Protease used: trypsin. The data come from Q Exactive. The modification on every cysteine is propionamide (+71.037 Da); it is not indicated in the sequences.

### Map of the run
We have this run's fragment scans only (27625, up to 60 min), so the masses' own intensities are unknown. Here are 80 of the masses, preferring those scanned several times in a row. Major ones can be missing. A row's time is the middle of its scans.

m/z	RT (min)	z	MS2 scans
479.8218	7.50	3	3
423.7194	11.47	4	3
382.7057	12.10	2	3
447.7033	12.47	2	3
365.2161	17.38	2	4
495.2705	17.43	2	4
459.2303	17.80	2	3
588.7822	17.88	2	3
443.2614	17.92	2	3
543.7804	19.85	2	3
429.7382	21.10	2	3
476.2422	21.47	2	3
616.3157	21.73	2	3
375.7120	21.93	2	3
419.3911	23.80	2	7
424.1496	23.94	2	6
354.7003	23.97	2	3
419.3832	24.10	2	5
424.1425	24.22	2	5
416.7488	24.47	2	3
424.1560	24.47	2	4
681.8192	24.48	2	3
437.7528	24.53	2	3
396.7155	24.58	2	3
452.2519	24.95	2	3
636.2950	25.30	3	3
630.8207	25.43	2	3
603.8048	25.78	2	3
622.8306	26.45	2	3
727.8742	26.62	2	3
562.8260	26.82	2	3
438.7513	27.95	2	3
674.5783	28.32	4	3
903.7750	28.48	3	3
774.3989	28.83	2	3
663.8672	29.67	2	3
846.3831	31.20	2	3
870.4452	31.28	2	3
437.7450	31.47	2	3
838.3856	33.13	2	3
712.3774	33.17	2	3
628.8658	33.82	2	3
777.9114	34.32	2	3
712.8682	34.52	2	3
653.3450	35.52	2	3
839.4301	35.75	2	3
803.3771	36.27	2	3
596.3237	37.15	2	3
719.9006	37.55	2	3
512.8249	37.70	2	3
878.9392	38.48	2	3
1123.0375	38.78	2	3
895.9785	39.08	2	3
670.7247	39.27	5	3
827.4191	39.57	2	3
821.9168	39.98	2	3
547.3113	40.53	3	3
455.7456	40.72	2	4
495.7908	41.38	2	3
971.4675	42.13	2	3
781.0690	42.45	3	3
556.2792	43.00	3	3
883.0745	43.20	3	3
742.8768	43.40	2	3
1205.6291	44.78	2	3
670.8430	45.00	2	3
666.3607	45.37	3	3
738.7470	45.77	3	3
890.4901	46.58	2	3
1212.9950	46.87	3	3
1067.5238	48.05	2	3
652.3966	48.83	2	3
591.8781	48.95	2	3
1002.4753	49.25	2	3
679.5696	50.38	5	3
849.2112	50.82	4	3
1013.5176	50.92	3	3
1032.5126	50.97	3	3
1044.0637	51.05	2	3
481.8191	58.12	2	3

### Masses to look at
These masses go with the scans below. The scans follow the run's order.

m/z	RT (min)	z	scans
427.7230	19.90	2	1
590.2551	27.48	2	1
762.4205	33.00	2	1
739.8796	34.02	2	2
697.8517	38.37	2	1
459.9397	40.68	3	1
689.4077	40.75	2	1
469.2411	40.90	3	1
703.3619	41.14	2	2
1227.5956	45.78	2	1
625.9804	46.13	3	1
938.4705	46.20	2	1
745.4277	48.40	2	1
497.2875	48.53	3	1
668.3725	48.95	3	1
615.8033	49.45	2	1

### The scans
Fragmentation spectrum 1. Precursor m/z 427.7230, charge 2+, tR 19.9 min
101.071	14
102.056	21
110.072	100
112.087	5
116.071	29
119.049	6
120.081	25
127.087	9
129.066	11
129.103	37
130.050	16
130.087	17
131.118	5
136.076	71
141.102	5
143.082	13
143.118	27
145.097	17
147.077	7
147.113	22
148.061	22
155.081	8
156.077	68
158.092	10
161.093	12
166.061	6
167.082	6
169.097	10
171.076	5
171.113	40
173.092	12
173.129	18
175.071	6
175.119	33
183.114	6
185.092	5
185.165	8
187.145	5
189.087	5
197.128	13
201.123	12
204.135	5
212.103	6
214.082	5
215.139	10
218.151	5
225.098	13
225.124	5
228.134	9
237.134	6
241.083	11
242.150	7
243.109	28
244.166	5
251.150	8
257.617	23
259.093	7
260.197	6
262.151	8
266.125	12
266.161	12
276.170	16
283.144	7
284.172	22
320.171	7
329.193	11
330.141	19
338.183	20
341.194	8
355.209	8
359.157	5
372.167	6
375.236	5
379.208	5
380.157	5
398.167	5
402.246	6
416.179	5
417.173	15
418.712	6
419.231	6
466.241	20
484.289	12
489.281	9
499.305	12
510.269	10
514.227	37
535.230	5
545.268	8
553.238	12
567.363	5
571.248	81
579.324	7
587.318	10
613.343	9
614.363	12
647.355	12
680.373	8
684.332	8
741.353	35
Peaks accounted for: y1 +H 156.08; y2 +S 243.11; y3 +S 330.14; y4 +S 417.17; y5 +P 514.23; y5++ 257.62; y6 +G 571.25; y7 +I 684.33; y8 +G 741.35; b2 +IG 171.11; y2-H2O 225.10; y6-H2O 553.24; a2 143.12; internal GIG 228.13; internal PSSS 359.16; immonium H 110.07
Assignment: IGIGPSSSH
Posterior probability: 0.99

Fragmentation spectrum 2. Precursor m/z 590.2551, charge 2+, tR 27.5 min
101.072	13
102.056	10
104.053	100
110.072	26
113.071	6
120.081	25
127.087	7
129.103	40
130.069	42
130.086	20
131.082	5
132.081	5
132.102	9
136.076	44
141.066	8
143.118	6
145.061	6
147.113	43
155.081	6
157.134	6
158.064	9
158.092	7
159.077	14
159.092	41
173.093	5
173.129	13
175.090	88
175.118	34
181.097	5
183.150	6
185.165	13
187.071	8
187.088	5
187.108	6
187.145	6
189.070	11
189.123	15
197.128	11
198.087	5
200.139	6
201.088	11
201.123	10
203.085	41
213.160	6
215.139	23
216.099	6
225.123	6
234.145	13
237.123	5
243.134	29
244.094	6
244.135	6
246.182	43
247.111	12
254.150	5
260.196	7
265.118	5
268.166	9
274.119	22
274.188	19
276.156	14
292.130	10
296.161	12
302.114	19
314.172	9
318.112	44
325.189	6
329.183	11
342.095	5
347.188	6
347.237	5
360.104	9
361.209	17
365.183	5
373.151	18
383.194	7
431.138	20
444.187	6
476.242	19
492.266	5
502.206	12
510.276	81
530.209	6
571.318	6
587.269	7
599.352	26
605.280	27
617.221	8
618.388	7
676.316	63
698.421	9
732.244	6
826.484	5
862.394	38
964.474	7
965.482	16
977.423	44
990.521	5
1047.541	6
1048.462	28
Peaks accounted for: y1 +K 147.11; y2 +V 246.18; y3 +D 361.21; y5 +ED 605.28; y6 +A 676.32; y7 +W 862.39; y8 +D 977.42; y9 +A 1048.46; b2 +MA 203.09; b3 +D 318.11; y1-H2O 129.10; y1-NH3 130.09; y5-H2O 587.27; a2 175.09; internal EDD-H2O 342.10; internal EDD 360.10; internal ADW 373.15; internal AEDD 431.14; internal ADWA 444.19; immonium E 102.06; immonium M 104.05; immonium W 159.09
Assignment: MADWAEDDVK
Posterior probability: 0.99

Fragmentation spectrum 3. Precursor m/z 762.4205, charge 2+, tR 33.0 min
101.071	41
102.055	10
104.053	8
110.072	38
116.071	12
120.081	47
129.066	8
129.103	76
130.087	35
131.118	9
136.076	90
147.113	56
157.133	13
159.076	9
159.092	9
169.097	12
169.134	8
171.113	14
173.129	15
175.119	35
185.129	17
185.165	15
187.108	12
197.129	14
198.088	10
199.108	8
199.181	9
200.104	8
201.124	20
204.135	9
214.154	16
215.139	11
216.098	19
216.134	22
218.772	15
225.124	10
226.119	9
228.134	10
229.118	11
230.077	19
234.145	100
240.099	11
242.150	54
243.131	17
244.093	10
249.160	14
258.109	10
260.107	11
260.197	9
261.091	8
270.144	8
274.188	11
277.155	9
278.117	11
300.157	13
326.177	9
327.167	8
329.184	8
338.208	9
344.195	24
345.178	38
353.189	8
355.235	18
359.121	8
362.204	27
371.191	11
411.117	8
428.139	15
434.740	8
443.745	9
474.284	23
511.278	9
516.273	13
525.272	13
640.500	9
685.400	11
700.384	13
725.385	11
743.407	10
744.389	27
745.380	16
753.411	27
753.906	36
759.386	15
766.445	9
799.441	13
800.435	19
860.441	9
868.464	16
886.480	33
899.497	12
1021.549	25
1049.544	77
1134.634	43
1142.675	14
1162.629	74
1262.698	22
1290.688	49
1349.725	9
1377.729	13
Peaks accounted for: y1 +K 147.11; y2 +S 234.15; y3 +Q 362.20; y6 +SYL 725.39; b4 474.28; b6 +PE 700.38; b7 +V 799.44; b8 +S 886.48; b8++ 443.75; b9 +Y 1049.54; b9++ 525.27; b10 +L 1162.63; b11 +Q 1290.69; b12 +S 1377.73; y1-H2O 129.10; y1-NH3 130.09; y2-H2O 216.13; y3-H2O 344.20; y3-NH3 345.18; b8-H2O 868.46; b8-H2O++ 434.74; b9-H2O++ 516.27; a9 1021.55; a10 1134.63; a11 1262.70; a12 1349.73; precursor-H2O++ 753.41; precursor-NH3++ 753.91; internal VS-H2O 169.10; internal GL 171.11; internal VS 187.11; internal QS-H2O 198.09; internal EV-CO 201.12; internal LQ-CO 214.15; internal QS 216.10; internal EV 229.12; internal LQ 242.15; internal YL-CO 249.16; internal YL 277.16; internal LQS 329.18; immonium Q 101.07; immonium E 102.06; immonium F 120.08; immonium Y 136.08
Assignment: FGLRPEVSYLQSK
Posterior probability: 0.99

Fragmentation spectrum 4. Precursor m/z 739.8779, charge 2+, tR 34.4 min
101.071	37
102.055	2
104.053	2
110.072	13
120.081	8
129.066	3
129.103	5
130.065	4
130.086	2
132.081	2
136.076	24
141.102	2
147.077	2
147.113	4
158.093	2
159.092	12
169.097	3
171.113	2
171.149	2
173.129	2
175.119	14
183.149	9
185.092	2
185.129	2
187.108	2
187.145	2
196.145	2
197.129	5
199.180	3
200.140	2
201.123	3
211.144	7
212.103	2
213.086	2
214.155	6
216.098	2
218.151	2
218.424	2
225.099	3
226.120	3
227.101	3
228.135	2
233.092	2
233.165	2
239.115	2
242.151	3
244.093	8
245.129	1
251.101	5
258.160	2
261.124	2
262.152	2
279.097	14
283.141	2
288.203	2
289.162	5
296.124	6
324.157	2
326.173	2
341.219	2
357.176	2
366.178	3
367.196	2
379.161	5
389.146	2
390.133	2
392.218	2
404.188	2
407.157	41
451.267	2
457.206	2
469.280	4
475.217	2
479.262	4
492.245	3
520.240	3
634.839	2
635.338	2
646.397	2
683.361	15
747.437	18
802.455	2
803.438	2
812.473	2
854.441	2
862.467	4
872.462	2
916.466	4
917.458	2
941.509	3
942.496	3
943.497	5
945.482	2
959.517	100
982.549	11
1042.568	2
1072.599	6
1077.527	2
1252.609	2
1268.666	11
Peaks accounted for: y1 +R 175.12; y2 +I 288.20; y7 747.44; y8 +D 862.47; y9 +P 959.52; y10 +I 1072.60; b2 +YD 279.10; b3 +Q 407.16; b4 +I 520.24; y1-NH3 158.09; y9-H2O 941.51; y9-NH3 942.50; b3-H2O 389.15; b3-NH3 390.13; a2 251.10; a3 379.16; a4 492.25; internal SL-CO 173.13; internal IP-CO 183.15; internal PD-CO 185.09; internal LA 185.13; internal SL 201.12; internal IP 211.14; internal PD 213.09; internal QI-CO 214.16; internal DQ-CO 216.10; internal QI 242.15; internal DQ 244.09; internal IPD 326.17; internal DQI 357.18; immonium Q 101.07; immonium Y 136.08
Assignment: YDQIPDTSSLAIR
Posterior probability: 0.99

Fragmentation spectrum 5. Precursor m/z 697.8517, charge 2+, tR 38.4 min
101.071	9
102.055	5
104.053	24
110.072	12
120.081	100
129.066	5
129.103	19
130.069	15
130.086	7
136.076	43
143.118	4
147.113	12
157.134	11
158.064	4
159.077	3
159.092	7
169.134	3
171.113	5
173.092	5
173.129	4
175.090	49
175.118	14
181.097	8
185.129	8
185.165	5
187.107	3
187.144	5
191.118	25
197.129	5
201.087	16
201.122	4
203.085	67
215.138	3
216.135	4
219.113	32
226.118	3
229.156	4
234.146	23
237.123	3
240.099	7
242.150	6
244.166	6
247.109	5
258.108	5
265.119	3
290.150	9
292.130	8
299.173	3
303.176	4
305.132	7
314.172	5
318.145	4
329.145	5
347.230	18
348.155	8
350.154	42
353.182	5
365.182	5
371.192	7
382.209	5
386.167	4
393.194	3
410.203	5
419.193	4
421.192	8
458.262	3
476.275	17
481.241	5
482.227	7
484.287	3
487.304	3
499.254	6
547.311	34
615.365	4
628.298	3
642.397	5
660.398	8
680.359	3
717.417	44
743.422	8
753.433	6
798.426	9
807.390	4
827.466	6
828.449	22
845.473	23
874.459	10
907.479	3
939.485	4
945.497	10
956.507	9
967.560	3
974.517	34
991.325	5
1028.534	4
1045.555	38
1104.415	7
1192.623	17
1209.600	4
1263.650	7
Peaks accounted for: y1 +K 147.11; y2 +S 234.15; y3 +L 347.23; y4 +E 476.28; y5 +A 547.31; y6 +I 660.40; y7 +G 717.42; y8 +Q 845.47; y9 +E 974.52; y10 +A 1045.56; y11 +F 1192.62; y12 +A 1263.65; b2 +MA 203.09; b3 +F 350.15; b4 +A 421.19; y1-H2O 129.10; y1-NH3 130.09; y2-H2O 216.14; y4-H2O 458.26; y8-H2O 827.47; y8-NH3 828.45; y9-H2O 956.51; y10-NH3 1028.53; a2 175.09; a4 393.19; internal GI-CO 143.12; internal IA-CO 157.13; internal GI 171.11; internal AE-CO 173.09; internal LS-CO 173.13; internal IA 185.13; internal AF-CO 191.12; internal AE 201.09; internal LS 201.12; internal AF 219.11; internal EQ-H2O 240.10; internal GIA 242.15; internal EQ 258.11; internal AFA 290.15; internal QGI 299.17; internal IAE 314.17; internal AEQ 329.15; internal FAE 348.16; internal GIAE 371.19; internal AEQG 386.17; internal AFAE 419.19; immonium Q 101.07; immonium E 102.06; immonium M 104.05; immonium F 120.08
Assignment: MAFAEQGIAELSK
Posterior probability: 0.99

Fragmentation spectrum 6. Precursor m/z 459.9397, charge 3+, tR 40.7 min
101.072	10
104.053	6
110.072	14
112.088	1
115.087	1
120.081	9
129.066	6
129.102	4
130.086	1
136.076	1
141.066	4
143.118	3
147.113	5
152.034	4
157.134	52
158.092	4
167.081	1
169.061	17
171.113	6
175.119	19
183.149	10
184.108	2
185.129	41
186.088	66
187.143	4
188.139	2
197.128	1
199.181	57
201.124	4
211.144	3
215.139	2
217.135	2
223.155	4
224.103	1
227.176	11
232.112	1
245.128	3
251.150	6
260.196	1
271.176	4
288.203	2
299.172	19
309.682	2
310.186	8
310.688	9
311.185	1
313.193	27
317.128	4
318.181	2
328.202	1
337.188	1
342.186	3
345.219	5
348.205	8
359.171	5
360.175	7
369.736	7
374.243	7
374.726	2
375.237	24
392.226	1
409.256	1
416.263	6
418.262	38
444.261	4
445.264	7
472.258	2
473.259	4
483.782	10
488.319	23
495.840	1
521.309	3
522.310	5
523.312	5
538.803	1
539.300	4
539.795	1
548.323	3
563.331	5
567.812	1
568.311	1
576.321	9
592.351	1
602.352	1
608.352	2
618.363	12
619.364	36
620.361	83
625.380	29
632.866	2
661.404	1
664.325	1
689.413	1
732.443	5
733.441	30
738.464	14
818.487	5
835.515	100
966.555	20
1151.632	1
Peaks accounted for: y1 +R 175.12; y2 +L 288.20; y3 +S 375.24; y4 +I 488.32; y5 +H 625.38; y5++ 313.19; y6 +L 738.46; y6++ 369.74; y7 +P 835.52; y7++ 418.26; y8 +M 966.56; y8++ 483.78; y10 +GQ 1151.63; y10++ 576.32; y11++ +L 632.87; b2 +LL 227.18; b11++ 602.35; y1-NH3 158.09; y2-NH3 271.18; y5-NH3 608.35; y7-NH3 818.49; y7-H2O++ 409.26; y9-H2O++ 538.80; y9-NH3++ 539.30; y10-NH3++ 567.81; a2 199.18; internal LG-CO 143.12; internal LG 171.11; internal PL-CO 183.15; internal GQ 186.09; internal IS 201.12; internal PL 211.14; internal LH-CO 223.16; internal LH 251.15; internal LGQ 299.17; internal GQM 317.13; internal MPL 342.19; internal PLH 348.21; internal PLHIS 548.32; internal PLHISL 661.40; immonium Q 101.07; immonium M 104.05; immonium H 110.07; immonium R-NH3 112.09; y10-NH3++ M+1 568.31
Assignment: LLGQMPLHISLR
Posterior probability: 0.99

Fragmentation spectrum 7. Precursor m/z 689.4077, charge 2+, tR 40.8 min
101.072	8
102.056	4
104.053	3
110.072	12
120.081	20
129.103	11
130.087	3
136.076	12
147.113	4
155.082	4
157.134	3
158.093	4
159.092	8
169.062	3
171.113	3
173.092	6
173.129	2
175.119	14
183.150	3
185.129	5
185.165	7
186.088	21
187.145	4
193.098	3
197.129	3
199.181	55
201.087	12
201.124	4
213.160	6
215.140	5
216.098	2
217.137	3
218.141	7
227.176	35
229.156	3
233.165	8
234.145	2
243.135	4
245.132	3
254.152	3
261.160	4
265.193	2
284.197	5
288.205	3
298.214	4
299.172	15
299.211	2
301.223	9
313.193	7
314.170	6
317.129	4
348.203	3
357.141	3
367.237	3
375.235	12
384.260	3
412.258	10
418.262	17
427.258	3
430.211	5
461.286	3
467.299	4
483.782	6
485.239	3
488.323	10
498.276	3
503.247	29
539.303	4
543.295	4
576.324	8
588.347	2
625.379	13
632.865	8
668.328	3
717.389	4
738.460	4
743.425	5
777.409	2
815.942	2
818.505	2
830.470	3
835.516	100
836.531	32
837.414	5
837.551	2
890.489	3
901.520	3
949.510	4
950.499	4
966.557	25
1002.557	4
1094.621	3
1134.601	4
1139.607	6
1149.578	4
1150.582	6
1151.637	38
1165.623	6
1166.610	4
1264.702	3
Same neutral mass as scan 6, at another charge and at about the same time. Shared peaks include that scan's y6, y7, y7++, y8, y8++, y10, y10++ and y11++.
Peaks accounted for: y1 +R 175.12; y2 +L 288.21; y3 +S 375.24; y4 +I 488.32; y5 +H 625.38; y6 +L 738.46; y7 +P 835.52; y7++ 418.26; y8 +M 966.56; y8++ 483.78; y9 +Q 1094.62; y10 +G 1151.64; y10++ 576.32; y11++ +L 632.87; b2 +LL 227.18; b3 +G 284.20; b4 +Q 412.26; b5 +M 543.30; b8 +PLH 890.49; y1-NH3 158.09; y9-NH3++ 539.30; y10-NH3 1134.60; a2 199.18; a4 384.26; internal LG 171.11; internal IS-CO 173.13; internal GQ 186.09; internal IS 201.12; internal LGQ 299.17; internal GQM 317.13; internal PLH 348.20; internal LGQM 430.21; internal PLHI 461.29; immonium Q 101.07; immonium M 104.05; immonium H 110.07
Assignment: LLGQMPLHISLR
Posterior probability: 0.99
Probably mixed in: LIAEISFVPSGDK [z=2] - y1 147.11; b3 298.21; b4 427.26; y5 503.25; y11 1149.58

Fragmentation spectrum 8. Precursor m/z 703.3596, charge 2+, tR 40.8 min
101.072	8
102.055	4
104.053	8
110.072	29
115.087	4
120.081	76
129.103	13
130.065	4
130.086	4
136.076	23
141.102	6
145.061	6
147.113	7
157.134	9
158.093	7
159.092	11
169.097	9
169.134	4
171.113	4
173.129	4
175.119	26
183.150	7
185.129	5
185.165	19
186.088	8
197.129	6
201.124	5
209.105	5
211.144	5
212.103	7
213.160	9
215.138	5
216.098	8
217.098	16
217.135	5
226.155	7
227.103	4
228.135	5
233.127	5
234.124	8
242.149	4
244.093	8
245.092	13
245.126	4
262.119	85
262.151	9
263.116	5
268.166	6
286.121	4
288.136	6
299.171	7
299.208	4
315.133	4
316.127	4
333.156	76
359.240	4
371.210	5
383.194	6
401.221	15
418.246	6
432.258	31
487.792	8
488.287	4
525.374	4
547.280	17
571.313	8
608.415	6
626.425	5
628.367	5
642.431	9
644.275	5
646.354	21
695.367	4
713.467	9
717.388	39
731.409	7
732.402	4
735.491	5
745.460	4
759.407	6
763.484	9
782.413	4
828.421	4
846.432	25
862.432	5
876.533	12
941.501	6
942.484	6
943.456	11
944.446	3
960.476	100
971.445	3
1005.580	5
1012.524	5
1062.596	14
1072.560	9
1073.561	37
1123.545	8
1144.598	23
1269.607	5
Peaks accounted for: y1 +R 175.12; y2 +S 262.15; y4 +AV 432.26; y5 +D 547.28; y6 +V 646.35; y7 +A 717.39; y8 +E 846.43; y9 +N 960.48; y10 +I 1073.56; y11 +A 1144.60; b2 +FN 262.12; b3 +A 333.16; y1-NH3 158.09; y2-NH3 245.13; y8-H2O 828.42; y9-NH3 943.46; b2-NH3 245.09; b3-NH3 316.13; a2 234.12; internal AI-CO 157.13; internal AV 171.11; internal AI 185.13; internal NA 186.09; internal NE-CO 216.10; internal IN 228.14; internal NE 244.09; internal NAI 299.17; internal NEA 315.13; immonium E 102.06; immonium F 120.08
Assignment: FNAINEAVDAVSR
Posterior probability: 0.99

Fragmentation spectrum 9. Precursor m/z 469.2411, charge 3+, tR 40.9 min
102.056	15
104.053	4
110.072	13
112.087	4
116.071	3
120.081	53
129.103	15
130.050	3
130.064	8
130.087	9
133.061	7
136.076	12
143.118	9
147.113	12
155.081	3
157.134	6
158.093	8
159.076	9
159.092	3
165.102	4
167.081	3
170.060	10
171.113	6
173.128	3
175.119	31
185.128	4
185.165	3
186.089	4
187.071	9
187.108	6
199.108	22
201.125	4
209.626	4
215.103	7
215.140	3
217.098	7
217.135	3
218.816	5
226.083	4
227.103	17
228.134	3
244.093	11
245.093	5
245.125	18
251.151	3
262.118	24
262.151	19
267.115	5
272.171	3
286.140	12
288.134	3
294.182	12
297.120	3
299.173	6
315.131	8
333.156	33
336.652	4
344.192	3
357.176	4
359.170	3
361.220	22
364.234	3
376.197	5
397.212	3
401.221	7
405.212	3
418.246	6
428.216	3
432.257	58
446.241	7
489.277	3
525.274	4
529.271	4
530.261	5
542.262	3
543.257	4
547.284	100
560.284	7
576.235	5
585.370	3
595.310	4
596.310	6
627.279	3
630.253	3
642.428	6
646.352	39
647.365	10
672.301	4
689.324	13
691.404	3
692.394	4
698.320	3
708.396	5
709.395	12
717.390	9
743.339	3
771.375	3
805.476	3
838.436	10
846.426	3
The same neutral mass as scan 8, in a different charge state and at about the same time. Recurring here: scan 8's b3, y1, y2, y4, y5, y6, y7 and y8.
Peaks accounted for: y1 +R 175.12; y2 +S 262.15; y3 +V 361.22; y4 +A 432.26; y5 +D 547.28; y6 +V 646.35; y7 +A 717.39; y8 +E 846.43; b2 +FN 262.12; b3 +A 333.16; b4 +I 446.24; b5 +N 560.28; b6 +E 689.32; y1-NH3 158.09; y2-NH3 245.13; y3-NH3 344.19; y5-H2O 529.27; y5-NH3 530.26; b2-NH3 245.09; b5-NH3 543.26; b6-NH3 672.30; b7-NH3 743.34; a4 418.25; internal AV-CO 143.12; internal AI-CO 157.13; internal DA-CO 159.08; internal AV 171.11; internal AI 185.13; internal NA 186.09; internal DA 187.07; internal VS 187.11; internal VD 215.10; internal NE-H2O 226.08; internal IN 228.13; internal NE 244.09; internal AVD 286.14; internal NEA-H2O 297.12; internal NAI 299.17; internal NEA 315.13; internal INE 357.18; internal AINE 428.22; immonium E 102.06; immonium R-NH3 112.09; immonium F 120.08
Assignment: FNAINEAVDAVSR
Posterior probability: 0.99

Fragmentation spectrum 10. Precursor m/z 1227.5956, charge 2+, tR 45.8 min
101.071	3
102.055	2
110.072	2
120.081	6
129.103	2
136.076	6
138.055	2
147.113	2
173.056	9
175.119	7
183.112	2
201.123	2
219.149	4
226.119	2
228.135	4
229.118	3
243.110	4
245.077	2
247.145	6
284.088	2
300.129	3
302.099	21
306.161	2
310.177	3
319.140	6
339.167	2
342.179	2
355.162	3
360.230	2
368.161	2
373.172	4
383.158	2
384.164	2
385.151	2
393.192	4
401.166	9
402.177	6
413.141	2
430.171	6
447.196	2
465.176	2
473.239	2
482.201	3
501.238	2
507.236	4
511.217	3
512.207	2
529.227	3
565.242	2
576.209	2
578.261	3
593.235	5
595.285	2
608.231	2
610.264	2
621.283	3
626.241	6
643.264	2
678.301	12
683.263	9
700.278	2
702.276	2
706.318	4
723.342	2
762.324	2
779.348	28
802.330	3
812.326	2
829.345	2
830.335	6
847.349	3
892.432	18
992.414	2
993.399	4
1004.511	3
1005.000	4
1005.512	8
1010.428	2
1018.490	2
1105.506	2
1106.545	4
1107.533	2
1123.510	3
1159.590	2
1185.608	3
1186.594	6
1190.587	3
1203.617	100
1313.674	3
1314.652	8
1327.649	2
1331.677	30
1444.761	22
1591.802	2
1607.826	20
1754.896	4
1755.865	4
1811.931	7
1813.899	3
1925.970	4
Peaks accounted for: y1 +R 175.12; y2 +M 306.16; y3 +S 393.19; y4 +N 507.24; y5 +N 621.28; y6 +G 678.30; y7 +T 779.35; y8 +I 892.43; y9 +L 1005.51; y11 +PT 1203.62; y12 +Q 1331.68; y13 +L 1444.76; y14 +Y 1607.83; y15 +F 1754.90; y17 +NG 1925.97; b2 +GD 173.06; b3 +E 302.10; b4 +V 401.17; b5 +Q 529.23; b6 +N 643.26; b9 +GFY 1010.43; b10 +L 1123.51; y7-NH3 762.32; y11-H2O 1185.61; y11-NH3 1186.59; y12-H2O 1313.67; y12-NH3 1314.65; b3-H2O 284.09; b4-H2O 383.16; b5-H2O 511.22; b6-NH3 626.24; b7-NH3 683.26; b8-H2O 829.35; b8-NH3 830.34; b9-H2O 992.41; b9-NH3 993.40; b10-H2O 1105.51; a4 373.17; internal EV-CO 201.12; internal QP 226.12; internal VQ 228.14; internal EV 229.12; internal QN 243.11; internal DE 245.08; internal QNG 300.13; internal NGF 319.14; internal VQN 342.18; internal GFY 368.16; internal QNGF 447.20; internal NGFY 482.20; immonium Q 101.07; immonium E 102.06; immonium F 120.08; immonium Y 136.08
Assignment: GDEVQNGFYLQPTLITGNNSMR
Posterior probability: 0.99

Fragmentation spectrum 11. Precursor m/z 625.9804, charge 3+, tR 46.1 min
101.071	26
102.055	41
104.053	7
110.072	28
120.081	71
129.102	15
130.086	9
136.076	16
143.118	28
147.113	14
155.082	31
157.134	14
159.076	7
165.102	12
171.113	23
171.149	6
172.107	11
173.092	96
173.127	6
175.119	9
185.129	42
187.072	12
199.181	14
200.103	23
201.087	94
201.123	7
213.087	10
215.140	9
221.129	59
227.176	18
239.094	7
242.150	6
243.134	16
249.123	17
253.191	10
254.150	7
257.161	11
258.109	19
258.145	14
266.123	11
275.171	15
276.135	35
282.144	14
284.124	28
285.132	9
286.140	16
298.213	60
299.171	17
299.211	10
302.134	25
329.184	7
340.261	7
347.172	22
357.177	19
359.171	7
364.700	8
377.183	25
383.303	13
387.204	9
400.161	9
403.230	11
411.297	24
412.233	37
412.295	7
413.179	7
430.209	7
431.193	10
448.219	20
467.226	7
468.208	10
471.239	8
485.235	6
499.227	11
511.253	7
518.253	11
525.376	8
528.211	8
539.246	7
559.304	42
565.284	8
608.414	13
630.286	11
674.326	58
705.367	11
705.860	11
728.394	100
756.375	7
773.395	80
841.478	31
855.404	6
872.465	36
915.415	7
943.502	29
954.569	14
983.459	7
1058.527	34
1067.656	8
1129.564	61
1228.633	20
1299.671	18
Peaks accounted for: y1 +K 147.11; y2 +Q 275.17; y3 +H 412.23; y4 +F 559.30; y5 +D 674.33; y6 +V 773.40; y6++ 387.20; y7 +V 872.47; y8 +A 943.50; y9 +D 1058.53; y10 +A 1129.56; y10++ 565.28; y11 +V 1228.63; y12 +A 1299.67; b2 +AE 201.09; b3 +T 302.13; y1-H2O 129.10; y1-NH3 130.09; y2-H2O 257.16; y2-NH3 258.15; y6-NH3 756.38; y13-H2O++ 705.37; y13-NH3++ 705.86; b3-H2O 284.12; b4-H2O 431.19; b6-H2O 630.29; b9-H2O 915.42; a2 173.09; internal AV-CO 143.12; internal AD-CO 159.08; internal AV 171.11; internal QA-CO 172.11; internal AD 187.07; internal QA 200.10; internal TF-CO 221.13; internal AVA 242.15; internal TF 249.12; internal ADA 258.11; internal HQ 266.12; internal FQ 276.14; internal VAD 286.14; internal QAV 299.17; internal FQA 347.17; internal AVAD 357.18; internal TFQ-H2O 359.17; internal TFQ 377.18; internal DFH 400.16; internal TFQA 448.22; internal VDFH 499.23; immonium Q 101.07; immonium E 102.06; immonium H 110.07; immonium F 120.08
Assignment: AETFQAVADAVVDFHQK
Posterior probability: 0.99

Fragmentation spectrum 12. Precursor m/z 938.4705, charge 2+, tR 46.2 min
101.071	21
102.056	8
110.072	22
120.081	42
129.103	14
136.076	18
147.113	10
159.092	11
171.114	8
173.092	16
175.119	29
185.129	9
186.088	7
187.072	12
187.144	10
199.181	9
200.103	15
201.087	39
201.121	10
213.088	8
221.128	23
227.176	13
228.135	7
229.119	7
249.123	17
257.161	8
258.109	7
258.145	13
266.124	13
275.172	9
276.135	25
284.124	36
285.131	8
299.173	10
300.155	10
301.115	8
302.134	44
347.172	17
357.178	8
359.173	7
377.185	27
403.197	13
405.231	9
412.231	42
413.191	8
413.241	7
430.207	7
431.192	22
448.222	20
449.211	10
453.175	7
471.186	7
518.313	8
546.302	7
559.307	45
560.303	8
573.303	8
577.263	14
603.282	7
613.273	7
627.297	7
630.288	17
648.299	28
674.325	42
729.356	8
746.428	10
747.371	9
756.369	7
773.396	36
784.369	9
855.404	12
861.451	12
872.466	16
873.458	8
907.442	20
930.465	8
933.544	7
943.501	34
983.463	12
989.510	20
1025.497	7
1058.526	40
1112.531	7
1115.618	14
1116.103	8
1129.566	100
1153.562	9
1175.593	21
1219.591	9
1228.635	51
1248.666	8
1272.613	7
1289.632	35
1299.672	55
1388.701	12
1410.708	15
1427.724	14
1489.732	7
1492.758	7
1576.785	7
Same neutral mass as scan 11, in a different charge state and at about the same time. Shared peaks include scan 11's y5, y6, y7, y8, y9, y10, y11 and y12.
Peaks accounted for: y1 +K 147.11; y2 +Q 275.17; y3 +H 412.23; y5 +DF 674.33; y6 +V 773.40; y7 +V 872.47; y8 +A 943.50; y9 +D 1058.53; y10 +A 1129.57; y11 +V 1228.64; y12 +A 1299.67; y13 +Q 1427.72; b2 +AE 201.09; b3 +T 302.13; b5 +FQ 577.26; b6 +A 648.30; b7 +V 747.37; y1-H2O 129.10; y2-H2O 257.16; y2-NH3 258.15; y6-NH3 756.37; y10-NH3 1112.53; y13-NH3 1410.71; b3-H2O 284.12; b4-H2O 431.19; b6-H2O 630.29; b7-H2O 729.36; a2 173.09; internal AV 171.11; internal QA 200.10; internal TF-CO 221.13; internal TF 249.12; internal ADA 258.11; internal HQ 266.12; internal FQ 276.14; internal QAV 299.17; internal FQA 347.17; internal AVAD 357.18; internal TFQ-H2O 359.17; internal TFQ 377.19; internal FHQ 413.19; internal TFQA 448.22; immonium Q 101.07; immonium E 102.06; immonium H 110.07; immonium F 120.08
Assignment: AETFQAVADAVVDFHQK
Posterior probability: 0.99
Probably mixed in: DANSTVNWQDEVLMVR [z=2] - y1 175.12; b2 187.07; b3 301.12; y3 405.23; y4 518.31; y6 746.43; y7 861.45; y8 989.51; y9 1175.59; y10 1289.63; y11 1388.70; y13 1576.79

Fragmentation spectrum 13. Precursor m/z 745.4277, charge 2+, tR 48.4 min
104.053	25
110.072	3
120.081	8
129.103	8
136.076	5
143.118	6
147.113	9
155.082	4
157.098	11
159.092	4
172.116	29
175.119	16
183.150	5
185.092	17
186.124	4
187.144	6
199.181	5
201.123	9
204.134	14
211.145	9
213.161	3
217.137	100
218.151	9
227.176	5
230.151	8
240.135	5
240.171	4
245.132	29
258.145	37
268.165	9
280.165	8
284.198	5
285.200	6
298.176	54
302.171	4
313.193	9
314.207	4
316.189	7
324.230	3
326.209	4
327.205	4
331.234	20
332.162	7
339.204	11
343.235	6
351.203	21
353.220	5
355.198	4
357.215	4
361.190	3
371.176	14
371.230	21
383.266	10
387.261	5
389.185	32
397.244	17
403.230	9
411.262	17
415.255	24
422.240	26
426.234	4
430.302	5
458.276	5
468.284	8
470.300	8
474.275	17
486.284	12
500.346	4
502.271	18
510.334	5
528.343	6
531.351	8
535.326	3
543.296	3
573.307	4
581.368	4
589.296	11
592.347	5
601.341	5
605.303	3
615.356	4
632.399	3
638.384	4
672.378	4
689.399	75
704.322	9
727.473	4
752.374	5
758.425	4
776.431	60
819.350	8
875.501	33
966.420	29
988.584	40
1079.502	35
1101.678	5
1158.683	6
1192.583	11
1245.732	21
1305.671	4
Peaks accounted for: y1 +K 147.11; y2 +G 204.13; y3 +F 351.20; y4 +A 422.24; y5 +I 535.33; y6 +G 592.35; y7 +P 689.40; y8 +S 776.43; y9 +V 875.50; y10 +L 988.58; y11 +I 1101.68; y12 +G 1158.68; y13 +S 1245.73; b2 +MI 245.13; b3 +S 332.16; b4 +G 389.19; b5 +I 502.27; b6 +L 615.36; y1-H2O 129.10; y2-H2O 186.12; y7-NH3 672.38; y8-H2O 758.43; y10-NH3++ 486.28; b4-H2O 371.18; a2 217.14; a4 361.19; a5 474.28; internal PG 155.08; internal SP-CO 157.10; internal SP 185.09; internal IL-CO 199.18; internal IS 201.12; internal LV 213.16; internal IL 227.18; internal ISG-H2O 240.14; internal ISG 258.15; internal PGI 268.17; internal GIL 284.20; internal PGIA 339.20; internal SPGI 355.20; internal ISGI 371.23; internal GILV 383.27; internal LVSP 397.24; internal PGIAFG 543.30; immonium M 104.05; immonium F 120.08
Assignment: MISGILVSPGIAFGK
Posterior probability: 0.99

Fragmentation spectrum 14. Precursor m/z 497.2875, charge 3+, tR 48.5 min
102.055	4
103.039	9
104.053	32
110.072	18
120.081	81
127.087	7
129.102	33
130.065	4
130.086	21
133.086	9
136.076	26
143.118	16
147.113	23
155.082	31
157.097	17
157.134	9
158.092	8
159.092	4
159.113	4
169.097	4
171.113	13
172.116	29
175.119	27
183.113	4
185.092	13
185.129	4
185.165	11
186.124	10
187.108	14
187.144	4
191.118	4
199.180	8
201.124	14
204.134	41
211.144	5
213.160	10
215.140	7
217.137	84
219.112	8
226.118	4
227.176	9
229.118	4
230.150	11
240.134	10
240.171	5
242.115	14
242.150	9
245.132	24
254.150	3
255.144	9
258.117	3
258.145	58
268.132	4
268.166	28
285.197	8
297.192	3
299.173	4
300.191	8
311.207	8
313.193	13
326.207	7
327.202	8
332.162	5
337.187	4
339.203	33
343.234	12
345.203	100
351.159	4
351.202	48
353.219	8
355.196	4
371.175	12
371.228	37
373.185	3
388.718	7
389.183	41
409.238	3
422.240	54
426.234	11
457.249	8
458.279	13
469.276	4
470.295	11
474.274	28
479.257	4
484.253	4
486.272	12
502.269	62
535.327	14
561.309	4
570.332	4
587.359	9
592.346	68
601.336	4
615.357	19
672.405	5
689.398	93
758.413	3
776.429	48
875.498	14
Same neutral mass as scan 13, at another charge and at about the same time. The peaks in common include scan 13's y2, y3, y4, y5, y6, y7, y8 and y9.
Peaks accounted for: y1 +K 147.11; y2 +G 204.13; y3 +F 351.20; y4 +A 422.24; y5 +I 535.33; y5++ 268.17; y6 +G 592.35; y7 +P 689.40; y7++ 345.20; y8 +S 776.43; y8++ 388.72; y9 +V 875.50; b2 +MI 245.13; b3 +S 332.16; b4 +G 389.18; b5 +I 502.27; b6 +L 615.36; y1-H2O 129.10; y1-NH3 130.09; y2-H2O 186.12; y2-NH3 187.11; y8-H2O 758.41; b4-H2O 371.18; a2 217.14; a5 474.27; a6 587.36; internal PG-CO 127.09; internal GI-CO 143.12; internal PG 155.08; internal SP-CO 157.10; internal IA-CO 157.13; internal GI 171.11; internal IS-H2O 183.11; internal SP 185.09; internal IA 185.13; internal LV-CO 185.17; internal AF-CO 191.12; internal IL-CO 199.18; internal IS 201.12; internal LV 213.16; internal AF 219.11; internal IL 227.18; internal ISG-H2O 240.13; internal SPG 242.12; internal GIA 242.15; internal ISG 258.15; internal LVS 300.19; internal PGIA 339.20; internal SPGI 355.20; internal ISGI 371.23; internal PGIAF 486.27; immonium M 104.05; immonium F 120.08
Assignment: MISGILVSPGIAFGK
Posterior probability: 0.99

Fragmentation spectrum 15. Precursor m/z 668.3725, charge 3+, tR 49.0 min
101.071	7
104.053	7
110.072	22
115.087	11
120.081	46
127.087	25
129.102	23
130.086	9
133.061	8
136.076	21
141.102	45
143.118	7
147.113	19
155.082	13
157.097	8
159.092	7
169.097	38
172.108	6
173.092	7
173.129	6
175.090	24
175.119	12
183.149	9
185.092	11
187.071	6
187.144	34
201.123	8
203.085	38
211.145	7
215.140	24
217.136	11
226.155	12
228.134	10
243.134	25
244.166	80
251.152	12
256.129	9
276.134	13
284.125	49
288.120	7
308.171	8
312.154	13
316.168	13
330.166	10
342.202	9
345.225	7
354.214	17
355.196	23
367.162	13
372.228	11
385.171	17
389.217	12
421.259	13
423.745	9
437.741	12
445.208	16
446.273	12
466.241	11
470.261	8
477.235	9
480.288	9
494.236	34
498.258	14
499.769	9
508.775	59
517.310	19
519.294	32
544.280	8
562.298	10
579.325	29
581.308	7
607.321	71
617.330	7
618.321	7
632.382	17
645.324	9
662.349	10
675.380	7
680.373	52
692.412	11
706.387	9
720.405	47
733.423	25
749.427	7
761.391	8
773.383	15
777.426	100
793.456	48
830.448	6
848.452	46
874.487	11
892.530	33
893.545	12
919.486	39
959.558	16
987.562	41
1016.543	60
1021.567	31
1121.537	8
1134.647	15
Peaks accounted for: y1 +K 147.11; y2 +P 244.17; y3 +Q 372.23; y4 +F 519.29; y5 +L 632.38; y6 +T 733.42; y7 +D 848.45; y8 +A 919.49; y9 +P 1016.54; y9++ 508.78; b2 +AD 187.07; b5 +GIH 494.24; b6 +L 607.32; b7 +I 720.41; b8 +G 777.43; b8++ 389.22; b9 +P 874.49; b9++ 437.74; b10 +L 987.56; y1-H2O 129.10; y1-NH3 130.09; y2-H2O 226.16; y3-H2O 354.21; y3-NH3 355.20; y7-H2O 830.45; y9-H2O++ 499.77; a5 466.24; a6 579.33; a7 692.41; a8 749.43; internal GP-CO 127.09; internal PA-CO 141.10; internal GP 155.08; internal PA 169.10; internal PL-CO 183.15; internal TL-CO 187.14; internal PL 211.15; internal TL 215.14; internal IH 251.15; internal FQ 276.13; internal PAD 284.13; internal ADT 288.12; internal GIH 308.17; internal DTL-H2O 312.15; internal DTL 330.17; internal PADT 385.17; internal GIHL 421.26; internal DTLF 477.24; internal PADTL 498.26; internal PADTLF 645.32; immonium Q 101.07; immonium H 110.07; immonium F 120.08
Assignment: ADGIHLIGPLPADTLFQPK
Posterior probability: 0.99

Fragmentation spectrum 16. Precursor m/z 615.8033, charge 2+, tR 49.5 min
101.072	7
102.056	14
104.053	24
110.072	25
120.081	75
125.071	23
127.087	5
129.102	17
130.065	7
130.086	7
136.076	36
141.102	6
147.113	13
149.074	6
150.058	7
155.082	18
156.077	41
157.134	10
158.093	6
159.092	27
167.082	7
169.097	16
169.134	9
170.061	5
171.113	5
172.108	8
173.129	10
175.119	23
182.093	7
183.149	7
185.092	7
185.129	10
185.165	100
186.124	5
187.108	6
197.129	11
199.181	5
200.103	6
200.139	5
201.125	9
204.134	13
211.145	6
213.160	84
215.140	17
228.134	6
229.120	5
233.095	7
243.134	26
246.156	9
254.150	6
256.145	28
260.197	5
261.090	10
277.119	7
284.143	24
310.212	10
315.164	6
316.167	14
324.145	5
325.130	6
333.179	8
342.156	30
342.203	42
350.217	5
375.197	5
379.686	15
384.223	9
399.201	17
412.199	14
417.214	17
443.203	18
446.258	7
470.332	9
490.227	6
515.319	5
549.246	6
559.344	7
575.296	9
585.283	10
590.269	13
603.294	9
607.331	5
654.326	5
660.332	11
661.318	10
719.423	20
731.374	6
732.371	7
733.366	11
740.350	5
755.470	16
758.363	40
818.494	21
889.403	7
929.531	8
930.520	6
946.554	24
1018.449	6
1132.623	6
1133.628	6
Peaks accounted for: y1 +H 156.08; y2 +W 342.16; y3 +T 443.20; y4 +F 590.27; y6 +PA 758.36; y6++ 379.69; y7 +M 889.40; y8 +E 1018.45; b2 +VL 213.16; b3 +E 342.20; y2-H2O 324.15; y6-H2O 740.35; a2 185.17; internal PAF 316.17; internal PAFT 417.21; internal PAFTW 603.29; immonium E 102.06; immonium M 104.05; immonium H 110.07; immonium F 120.08; immonium W 159.09
Assignment: VLEMPAFTWH
Posterior probability: 0.99

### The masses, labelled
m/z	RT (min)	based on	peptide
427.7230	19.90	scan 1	IGIGPSSSH
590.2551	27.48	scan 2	MADWAEDDVK
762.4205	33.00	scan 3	FGLRPEVSYLQSK
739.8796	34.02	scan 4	YDQIPDTSSLAIR
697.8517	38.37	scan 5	MAFAEQGIAELSK
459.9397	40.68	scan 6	LLGQMPLHISLR
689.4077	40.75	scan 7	LLGQMPLHISLR
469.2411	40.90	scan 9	FNAINEAVDAVSR
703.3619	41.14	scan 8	FNAINEAVDAVSR
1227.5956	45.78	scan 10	GDEVQNGFYLQPTLITGNNSMR
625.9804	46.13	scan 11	AETFQAVADAVVDFHQK
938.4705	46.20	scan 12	AETFQAVADAVVDFHQK
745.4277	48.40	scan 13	MISGILVSPGIAFGK
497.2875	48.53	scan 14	MISGILVSPGIAFGK
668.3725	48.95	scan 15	ADGIHLIGPLPADTLFQPK
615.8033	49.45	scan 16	VLEMPAFTWH